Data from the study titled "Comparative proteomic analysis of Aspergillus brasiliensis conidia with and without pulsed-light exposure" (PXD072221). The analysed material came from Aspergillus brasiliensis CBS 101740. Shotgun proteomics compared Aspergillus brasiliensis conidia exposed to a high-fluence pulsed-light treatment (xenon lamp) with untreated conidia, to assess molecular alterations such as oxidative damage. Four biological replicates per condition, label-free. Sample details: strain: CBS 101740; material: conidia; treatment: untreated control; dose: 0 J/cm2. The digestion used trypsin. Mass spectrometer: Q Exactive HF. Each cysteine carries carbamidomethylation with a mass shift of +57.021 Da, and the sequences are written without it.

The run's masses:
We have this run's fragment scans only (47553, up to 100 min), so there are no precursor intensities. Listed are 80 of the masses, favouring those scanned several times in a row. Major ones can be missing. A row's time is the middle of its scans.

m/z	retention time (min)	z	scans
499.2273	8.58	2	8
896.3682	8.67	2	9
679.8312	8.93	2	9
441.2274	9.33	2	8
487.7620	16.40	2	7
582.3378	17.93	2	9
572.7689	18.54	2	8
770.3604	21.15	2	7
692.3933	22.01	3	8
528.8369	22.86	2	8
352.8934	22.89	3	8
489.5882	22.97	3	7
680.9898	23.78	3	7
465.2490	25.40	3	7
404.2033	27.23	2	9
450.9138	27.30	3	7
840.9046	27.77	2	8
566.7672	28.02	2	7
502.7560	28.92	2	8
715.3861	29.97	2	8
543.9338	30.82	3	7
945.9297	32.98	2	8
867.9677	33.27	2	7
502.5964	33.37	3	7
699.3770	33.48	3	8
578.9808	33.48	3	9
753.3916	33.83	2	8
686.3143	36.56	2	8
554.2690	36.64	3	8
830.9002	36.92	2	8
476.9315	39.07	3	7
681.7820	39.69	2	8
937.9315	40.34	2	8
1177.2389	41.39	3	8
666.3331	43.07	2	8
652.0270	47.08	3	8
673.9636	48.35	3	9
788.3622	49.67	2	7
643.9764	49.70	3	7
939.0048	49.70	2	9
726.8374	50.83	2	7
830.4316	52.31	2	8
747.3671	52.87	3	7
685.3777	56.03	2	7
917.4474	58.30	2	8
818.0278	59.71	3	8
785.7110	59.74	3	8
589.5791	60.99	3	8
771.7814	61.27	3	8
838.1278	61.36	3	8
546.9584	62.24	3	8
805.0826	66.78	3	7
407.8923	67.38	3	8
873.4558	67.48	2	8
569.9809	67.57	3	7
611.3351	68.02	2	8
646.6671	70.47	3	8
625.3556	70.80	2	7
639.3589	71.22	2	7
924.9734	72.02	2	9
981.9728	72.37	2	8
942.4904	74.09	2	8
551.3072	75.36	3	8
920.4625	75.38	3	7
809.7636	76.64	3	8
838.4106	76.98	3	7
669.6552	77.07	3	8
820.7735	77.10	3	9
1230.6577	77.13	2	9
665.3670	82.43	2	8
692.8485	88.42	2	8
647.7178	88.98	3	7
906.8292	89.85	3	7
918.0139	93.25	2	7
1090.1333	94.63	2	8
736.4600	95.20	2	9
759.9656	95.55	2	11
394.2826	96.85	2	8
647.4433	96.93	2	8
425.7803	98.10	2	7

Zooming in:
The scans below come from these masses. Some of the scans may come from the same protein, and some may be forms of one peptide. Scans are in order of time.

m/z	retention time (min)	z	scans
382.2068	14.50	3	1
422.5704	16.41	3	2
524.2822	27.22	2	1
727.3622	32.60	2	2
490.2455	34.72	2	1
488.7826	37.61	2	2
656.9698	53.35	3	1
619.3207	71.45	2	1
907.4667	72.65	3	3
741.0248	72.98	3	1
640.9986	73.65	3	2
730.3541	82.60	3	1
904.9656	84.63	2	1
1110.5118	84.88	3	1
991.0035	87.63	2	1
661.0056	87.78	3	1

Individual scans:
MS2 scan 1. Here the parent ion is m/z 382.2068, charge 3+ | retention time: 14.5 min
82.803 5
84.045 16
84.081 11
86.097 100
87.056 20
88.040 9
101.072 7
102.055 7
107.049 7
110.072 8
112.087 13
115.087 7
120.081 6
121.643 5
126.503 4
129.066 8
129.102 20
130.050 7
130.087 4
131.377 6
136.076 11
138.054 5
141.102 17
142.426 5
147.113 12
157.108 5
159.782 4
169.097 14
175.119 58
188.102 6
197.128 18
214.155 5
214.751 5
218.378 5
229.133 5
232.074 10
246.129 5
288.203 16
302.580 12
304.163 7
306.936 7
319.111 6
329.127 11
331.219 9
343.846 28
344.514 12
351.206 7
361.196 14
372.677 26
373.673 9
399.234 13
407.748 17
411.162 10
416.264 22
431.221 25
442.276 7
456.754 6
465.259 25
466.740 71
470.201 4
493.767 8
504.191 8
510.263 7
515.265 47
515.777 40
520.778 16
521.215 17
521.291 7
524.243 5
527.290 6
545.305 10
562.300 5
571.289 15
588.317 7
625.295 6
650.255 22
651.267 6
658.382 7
Top hit: NTDRLEQIR [confident, 99%]
Protein: Eukaryotic translation initiation factor 3 subunit C (NIP1, A0A1L9UYV2)
Peak labels:
ion	m/z
immonium E-H2O	84.045
immonium L/I	86.097
a1	87.056
immonium D	88.040
immonium Q	101.072
immonium E	102.055
immonium R-NH3	112.087
y1-H2O	157.108
y1	175.119
a2	188.102
y2	288.203
y3-NH3	399.234
y6²⁺	407.748
y3	416.264
y7-NH3²⁺	456.754
y7²⁺	465.259
b4-NH3	470.201
y8²⁺	515.777
y4-H2O	527.290
y4	545.305
y5	658.382

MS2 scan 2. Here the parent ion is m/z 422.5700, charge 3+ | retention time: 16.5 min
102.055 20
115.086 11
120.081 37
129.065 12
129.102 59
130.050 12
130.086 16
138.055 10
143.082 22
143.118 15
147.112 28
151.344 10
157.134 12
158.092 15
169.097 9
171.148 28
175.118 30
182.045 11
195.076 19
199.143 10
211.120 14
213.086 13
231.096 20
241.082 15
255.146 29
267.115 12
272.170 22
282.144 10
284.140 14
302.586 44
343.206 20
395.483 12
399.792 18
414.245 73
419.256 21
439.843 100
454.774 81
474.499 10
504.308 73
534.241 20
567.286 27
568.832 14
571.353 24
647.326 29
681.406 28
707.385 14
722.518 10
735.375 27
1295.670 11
Top hit: EEVARPAVAAPR [confident, 99%]
Protein: Eukaryotic translation initiation factor 3 subunit C (NIP1, A0A1L9UYV2)
Peak labels:
ion	m/z
a1	102.055
internal-AA-CO	115.086
internal-AA	143.082
y1-NH3	158.092
internal-PA	169.097
y1	175.118
a2	231.096
b2-H2O	241.082
y2-NH3	255.146
y2	272.170
y3	343.206
y4	414.245
y8²⁺	419.256
y9²⁺	454.774
y10²⁺	504.308
b5-H2O	567.286
y11²⁺	568.832
y7	681.406
b7-H2O	735.375

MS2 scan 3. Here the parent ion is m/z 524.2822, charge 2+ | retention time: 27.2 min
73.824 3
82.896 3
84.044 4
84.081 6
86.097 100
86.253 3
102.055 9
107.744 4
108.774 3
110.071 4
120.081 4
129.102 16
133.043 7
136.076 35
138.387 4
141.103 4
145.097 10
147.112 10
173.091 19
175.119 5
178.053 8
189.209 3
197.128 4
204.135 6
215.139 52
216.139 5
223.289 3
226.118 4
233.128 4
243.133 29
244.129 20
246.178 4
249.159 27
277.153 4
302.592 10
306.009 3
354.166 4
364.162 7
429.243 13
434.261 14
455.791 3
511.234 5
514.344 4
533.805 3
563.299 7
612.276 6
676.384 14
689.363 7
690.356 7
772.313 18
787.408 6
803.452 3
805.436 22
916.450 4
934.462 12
Top hit: LEELESTVK [confident, 99%]
Protein: Eukaryotic translation initiation factor 3 subunit C (NIP1, A0A1L9UYV2)
Peak labels:
ion	m/z
immonium E-H2O	84.044
immonium K-NH3	84.081
immonium L/I	86.097
immonium E	102.055
y1-H2O	129.102
y1	147.112
a2	215.139
b2	243.133
y2	246.178
b3-H2O	354.166
y4	434.261
y5	563.299
y6	676.384
y7-H2O	787.408
y7	805.436
y8-H2O	916.450
y8	934.462
Probable co-eluting peptide: YICTFCGK (2+), giving y2 204.135, b2 277.153, y3 364.162, y4 511.234, y5 612.276, y6 772.313

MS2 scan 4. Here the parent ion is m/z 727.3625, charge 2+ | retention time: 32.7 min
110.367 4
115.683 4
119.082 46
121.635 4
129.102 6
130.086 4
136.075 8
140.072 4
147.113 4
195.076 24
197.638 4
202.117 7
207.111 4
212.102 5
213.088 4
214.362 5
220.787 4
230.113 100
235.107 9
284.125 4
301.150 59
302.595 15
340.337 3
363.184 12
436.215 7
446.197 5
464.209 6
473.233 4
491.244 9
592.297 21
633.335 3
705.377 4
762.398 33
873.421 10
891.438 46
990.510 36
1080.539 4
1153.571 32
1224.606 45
Top hit: TQAYVEGLTQSEK [confident, 99%]
Protein: Eukaryotic translation initiation factor 3 subunit C (NIP1, A0A1L9UYV2)
Peak labels:
ion	m/z
y1-H2O	129.102
y1-NH3	130.086
immonium Y	136.075
y1	147.113
a2	202.117
internal-AY-CO	207.111
b2-H2O	212.102
b2-NH3	213.088
b2	230.113
internal-AY	235.107
b3-NH3	284.125
b3	301.150
y3	363.184
a4	436.215
b4-H2O	446.197
b4	464.209
y4-H2O	473.233
y4	491.244
y5	592.297
y6	705.377
y7	762.398
y8-H2O	873.421
y8	891.438
y9	990.510
y10	1153.571
y11	1224.606

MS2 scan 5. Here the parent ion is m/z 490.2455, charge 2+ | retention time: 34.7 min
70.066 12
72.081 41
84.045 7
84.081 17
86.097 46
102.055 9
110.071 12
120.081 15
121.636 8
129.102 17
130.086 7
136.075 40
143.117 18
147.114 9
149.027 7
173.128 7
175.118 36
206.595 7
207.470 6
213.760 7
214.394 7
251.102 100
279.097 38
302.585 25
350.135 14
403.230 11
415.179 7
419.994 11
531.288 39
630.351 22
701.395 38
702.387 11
Top hit: DYAVQIDR [confident, 99%]
Protein: Eukaryotic translation initiation factor 3 subunit C (NIP1, A0A1L9UYV2)
Peak labels:
ion	m/z
immonium V	72.081
immonium Q-NH3	84.045
immonium L/I	86.097
immonium Y	136.075
y1	175.118
a2	251.102
b2	279.097
b3	350.135
y3	403.230
y4	531.288
y5	630.351
y6	701.395

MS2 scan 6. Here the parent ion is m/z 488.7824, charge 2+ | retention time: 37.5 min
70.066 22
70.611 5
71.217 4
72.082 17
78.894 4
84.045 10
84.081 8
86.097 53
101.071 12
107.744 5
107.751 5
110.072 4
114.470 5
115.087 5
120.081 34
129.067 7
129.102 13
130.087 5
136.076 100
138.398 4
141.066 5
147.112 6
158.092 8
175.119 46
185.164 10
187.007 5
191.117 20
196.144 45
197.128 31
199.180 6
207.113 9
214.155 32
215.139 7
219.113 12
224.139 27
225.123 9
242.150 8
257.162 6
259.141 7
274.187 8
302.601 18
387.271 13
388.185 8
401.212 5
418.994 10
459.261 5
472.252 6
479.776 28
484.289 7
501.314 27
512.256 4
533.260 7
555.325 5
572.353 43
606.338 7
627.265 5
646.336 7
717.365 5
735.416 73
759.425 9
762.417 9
Top hit: QLYANLVR [confident, 99%]
Protein: Eukaryotic translation initiation factor 3 subunit C (NIP1, A0A1L9UYV2)
Peak labels:
ion	m/z
immonium V	72.082
immonium Q-NH3	84.045
immonium L/I	86.097
a1	101.071
immonium Y	136.076
y1-NH3	158.092
y1	175.119
a2	214.155
b2-H2O	224.139
b2-NH3	225.123
b2	242.150
y2-NH3	257.162
y2	274.187
y3	387.271
b3-NH3	388.185
parent-H2O²⁺	479.776
y4-NH3	484.289
y4	501.314
y5-NH3	555.325
y5	572.353
y6	735.416

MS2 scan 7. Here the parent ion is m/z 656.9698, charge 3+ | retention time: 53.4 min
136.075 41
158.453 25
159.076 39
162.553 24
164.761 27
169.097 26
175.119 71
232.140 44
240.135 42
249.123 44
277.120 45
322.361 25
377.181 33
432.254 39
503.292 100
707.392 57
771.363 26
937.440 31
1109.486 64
Top hit: FEAPAATTAGDDDGFATVGR [probable, 90%]
Protein: Eukaryotic translation initiation factor 3 subunit C (NIP1, A0A1L9UYV2)
Peak labels:
ion	m/z
internal-AP	169.097
y1	175.119
y2	232.140
internal-APA	240.135
a2	249.123
b2	277.120
internal-GFAT	377.181
y4	432.254
y5	503.292
y7	707.392
b8-H2O	771.363
y9	937.440
y11	1109.486

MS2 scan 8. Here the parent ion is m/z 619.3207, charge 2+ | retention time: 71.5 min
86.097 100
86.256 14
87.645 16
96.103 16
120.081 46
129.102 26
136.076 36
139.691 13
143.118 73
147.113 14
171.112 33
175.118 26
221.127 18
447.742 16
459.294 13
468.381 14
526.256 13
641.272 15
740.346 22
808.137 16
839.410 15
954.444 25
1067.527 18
Top hit: GILDVVDSYEK [confident, 99%]
Protein: Uncharacterized protein (ASPBRDRAFT_51720, A0A1L9UWX1)
Peak labels:
ion	m/z
immonium L/I	86.097
y1-H2O	129.102
immonium Y	136.076
a2	143.118
y1	147.113
b2	171.112
y4	526.256
y5	641.272
y6	740.346
y7	839.410
y8	954.444
y9	1067.527

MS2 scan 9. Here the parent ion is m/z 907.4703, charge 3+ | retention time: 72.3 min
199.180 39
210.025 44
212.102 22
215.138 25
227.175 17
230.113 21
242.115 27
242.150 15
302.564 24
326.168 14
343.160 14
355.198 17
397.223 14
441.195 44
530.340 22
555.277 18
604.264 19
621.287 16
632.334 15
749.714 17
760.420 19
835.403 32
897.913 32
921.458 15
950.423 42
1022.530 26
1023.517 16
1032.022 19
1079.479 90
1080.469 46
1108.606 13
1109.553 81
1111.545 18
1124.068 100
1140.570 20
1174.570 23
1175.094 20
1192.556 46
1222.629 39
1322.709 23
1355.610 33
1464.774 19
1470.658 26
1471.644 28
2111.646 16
Top hit: LIEN[Deamidated]AEKINDWAVISTEFDKLNR selected as M+1 [unlikely, 20%] or LIENAEKINDWAVISTEFDKLNR selected as M+2 [unlikely, 20%] or LIENAEKIN[Deamidated]DWAVISTEFDKLNR selected as M+1 [unlikely, 15%] or another sequence or form [possible, 45%]
The extra dalton could be deamidation or an isotope peak.
Protein: Eukaryotic translation initiation factor 3 subunit C (NIP1, A0A1L9UYV2), if the peptide is right
Peak labels for the leading candidate:
ion	m/z
a2	199.180
b2	227.175
y4	530.340
y9²⁺	555.277
y8	1022.530
y9	1109.553
y10	1222.629

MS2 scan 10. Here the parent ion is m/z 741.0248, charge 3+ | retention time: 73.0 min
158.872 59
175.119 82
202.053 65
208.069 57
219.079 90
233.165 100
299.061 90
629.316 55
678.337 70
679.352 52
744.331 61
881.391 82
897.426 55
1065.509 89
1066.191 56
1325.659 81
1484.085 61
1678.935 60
Top hit: AM[Oxidation]LCQIYFLALHDQYYR [probable, 90%]
Protein: Eukaryotic translation initiation factor 3 subunit C (NIP1, A0A1L9UYV2)
Peak labels:
ion	m/z
y1	175.119
b2	219.079
y5	744.331
y6	881.391
y8	1065.509
y10	1325.659

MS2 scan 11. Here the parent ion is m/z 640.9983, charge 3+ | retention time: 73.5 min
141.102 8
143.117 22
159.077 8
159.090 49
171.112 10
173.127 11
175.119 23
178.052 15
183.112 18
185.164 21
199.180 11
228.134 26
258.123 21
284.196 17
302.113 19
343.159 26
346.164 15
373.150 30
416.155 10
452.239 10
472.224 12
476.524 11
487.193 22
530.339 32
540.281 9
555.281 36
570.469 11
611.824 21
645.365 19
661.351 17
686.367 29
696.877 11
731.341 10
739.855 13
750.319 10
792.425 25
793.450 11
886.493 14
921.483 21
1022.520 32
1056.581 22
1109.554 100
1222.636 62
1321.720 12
Top hit: INDWAVISTEFDKLNR [confident, 99%]
Protein: Eukaryotic translation initiation factor 3 subunit C (NIP1, A0A1L9UYV2)
Peak labels:
ion	m/z
internal-AV-CO	143.117
immonium W	159.090
internal-AV	171.112
y1	175.119
b2	228.134
internal-WA	258.123
internal-AVI	284.196
internal-DW	302.113
b3	343.159
internal-DWA	373.150
internal-NDW	416.155
y7-H2O²⁺	452.239
internal-NDWA	487.193
y4	530.339
y9²⁺	555.281
y10²⁺	611.824
y5	645.365
y11²⁺	661.351
y12²⁺	696.877
y6	792.425
y7	921.483
y8	1022.520
y9	1109.554
y10	1222.636
y11	1321.720

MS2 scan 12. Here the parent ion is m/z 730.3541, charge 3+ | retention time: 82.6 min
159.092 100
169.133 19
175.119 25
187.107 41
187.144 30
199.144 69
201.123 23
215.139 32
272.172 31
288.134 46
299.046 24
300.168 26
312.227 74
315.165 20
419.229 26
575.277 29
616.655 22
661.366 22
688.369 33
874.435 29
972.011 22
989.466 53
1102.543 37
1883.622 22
Top hit: LSNEDWDKVIDWINENAK [probable, 90%]
Protein: Uncharacterized protein (ASPBRDRAFT_51720, A0A1L9UWX1)
Peak labels:
ion	m/z
immonium W	159.092
b2	201.123
b3	315.165
y5	575.277
y6	688.369
y7	874.435
y8	989.466
y9	1102.543

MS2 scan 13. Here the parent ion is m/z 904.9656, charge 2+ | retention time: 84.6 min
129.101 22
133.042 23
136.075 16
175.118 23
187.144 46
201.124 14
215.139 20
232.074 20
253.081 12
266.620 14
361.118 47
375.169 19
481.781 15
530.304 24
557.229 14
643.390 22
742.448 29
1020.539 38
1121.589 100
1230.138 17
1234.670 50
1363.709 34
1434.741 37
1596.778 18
Top hit: TICAEITDYVLNQLR [confident, 99%]
Protein: Uncharacterized protein (ASPBRDRAFT_51720, A0A1L9UWX1)
Peak labels:
ion	m/z
immonium C(cam)	133.042
immonium Y	136.075
y1	175.118
a2	187.144
b2	215.139
internal-CA	232.074
internal-CAE	361.118
b3	375.169
y4	530.304
b5-H2O	557.229
y5	643.390
y6	742.448
y8	1020.539
y9	1121.589
y10	1234.670
y11	1363.709
y12	1434.741

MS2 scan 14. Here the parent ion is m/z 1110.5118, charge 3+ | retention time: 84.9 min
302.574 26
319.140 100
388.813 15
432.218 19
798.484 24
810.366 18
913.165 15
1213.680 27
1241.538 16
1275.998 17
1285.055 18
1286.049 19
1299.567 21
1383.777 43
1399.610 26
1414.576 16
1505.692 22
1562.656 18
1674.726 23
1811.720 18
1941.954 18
Top hit: NGFLVEVGDTDAVAQHLFDLCTDDDLYER selected as M+2 [probable, 90%]
Protein: Uncharacterized protein (ASPBRDRAFT_51720, A0A1L9UWX1)
Peak labels:
ion	m/z
b3	319.140
b4	432.218
y6	810.366
y22²⁺	1285.055
y10	1299.567
y11	1414.576
y13	1674.726

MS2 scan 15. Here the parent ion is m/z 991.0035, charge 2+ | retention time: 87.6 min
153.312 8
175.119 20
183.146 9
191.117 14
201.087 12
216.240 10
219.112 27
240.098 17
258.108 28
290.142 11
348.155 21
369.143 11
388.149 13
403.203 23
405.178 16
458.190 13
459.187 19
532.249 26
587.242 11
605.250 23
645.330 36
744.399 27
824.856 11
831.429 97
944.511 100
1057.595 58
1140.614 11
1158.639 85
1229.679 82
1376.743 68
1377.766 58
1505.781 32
Top hit: FAEQEFATLLSVLENNR [confident, 99%]
Protein: Eukaryotic translation initiation factor 3 subunit C (NIP1, A0A1L9UYV2)
Peak labels:
ion	m/z
y1	175.119
a2	191.117
internal-AE	201.087
b2	219.112
internal-EQ-H2O	240.098
internal-EQ	258.108
b3	348.155
y3	403.203
internal-QEF	405.178
b4-NH3	459.187
y4	532.249
b5-H2O	587.242
b5	605.250
y5	645.330
y6	744.399
y7	831.429
y8	944.511
y9	1057.595
y10	1158.639
y11	1229.679
y12	1376.743
y13	1505.781

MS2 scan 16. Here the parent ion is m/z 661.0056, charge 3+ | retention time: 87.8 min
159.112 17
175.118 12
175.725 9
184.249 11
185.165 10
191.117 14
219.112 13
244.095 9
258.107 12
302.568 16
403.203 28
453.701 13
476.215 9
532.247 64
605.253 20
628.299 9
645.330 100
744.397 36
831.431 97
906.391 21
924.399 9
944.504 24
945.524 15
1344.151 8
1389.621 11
Same neutral mass as scan 15, in a different charge state and at about the same time. The peaks in common include scan 15's b5, y1, y3, y4, y5, y6, y7 and y8.
Top hit: FAEQEFATLLSVLENNR [confident, 99%]
Protein: Eukaryotic translation initiation factor 3 subunit C (NIP1, A0A1L9UYV2)
Peak labels:
ion	m/z
y1	175.118
a2	191.117
b2	219.112
internal-EQ	258.107
y3	403.203
b4	476.215
y4	532.247
b5	605.253
y5-NH3	628.299
y5	645.330
y6	744.397
y7	831.431
b8-H2O	906.391
b8	924.399
y8	944.504

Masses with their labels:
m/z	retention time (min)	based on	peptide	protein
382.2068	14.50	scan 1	NTDRLEQIR	NIP1
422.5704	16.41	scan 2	EEVARPAVAAPR	NIP1
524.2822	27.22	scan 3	LEELESTVK	NIP1
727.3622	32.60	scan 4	TQAYVEGLTQSEK	NIP1
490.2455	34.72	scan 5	DYAVQIDR	NIP1
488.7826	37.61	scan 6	QLYANLVR	NIP1
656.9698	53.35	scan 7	FEAPAATTAGDDDGFATVGR	NIP1
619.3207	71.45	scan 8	GILDVVDSYEK	Uncharacterized protein (A0A1L9UWX1)
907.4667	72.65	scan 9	LIEN[Deamidated]AEKINDWAVISTEFDKLNR selected as M+1 (only a guess)	NIP1, if the peptide is right
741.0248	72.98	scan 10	AM[Oxidation]LCQIYFLALHDQYYR	NIP1
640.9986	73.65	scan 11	INDWAVISTEFDKLNR	NIP1
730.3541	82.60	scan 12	LSNEDWDKVIDWINENAK	Uncharacterized protein (A0A1L9UWX1)
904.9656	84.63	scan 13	TICAEITDYVLNQLR	Uncharacterized protein (A0A1L9UWX1)
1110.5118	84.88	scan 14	NGFLVEVGDTDAVAQHLFDLCTDDDLYER selected as M+2	Uncharacterized protein (A0A1L9UWX1)
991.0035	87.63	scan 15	FAEQEFATLLSVLENNR	NIP1
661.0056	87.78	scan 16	FAEQEFATLLSVLENNR	NIP1

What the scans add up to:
- Scans 1, 2, 3, 4, 5, 6, 7, 10, 11, 15 and 16: 10 peptides of Eukaryotic translation initiation factor 3 subunit C (NIP1, A0A1L9UYV2). These scans cover residues 88-96, 104-119, 180-187, 200-211, 218-237, 264-272, 317-333, 399-419 and 497-513 of its 864 residues. Scan 9 may belong here too.
- Scans 8, 12, 13 and 14: 4 peptides of Uncharacterized protein (ASPBRDRAFT_51720, A0A1L9UWX1). These scans cover residues 77-91, 294-311, 483-493 and 607-635 of its 701 residues.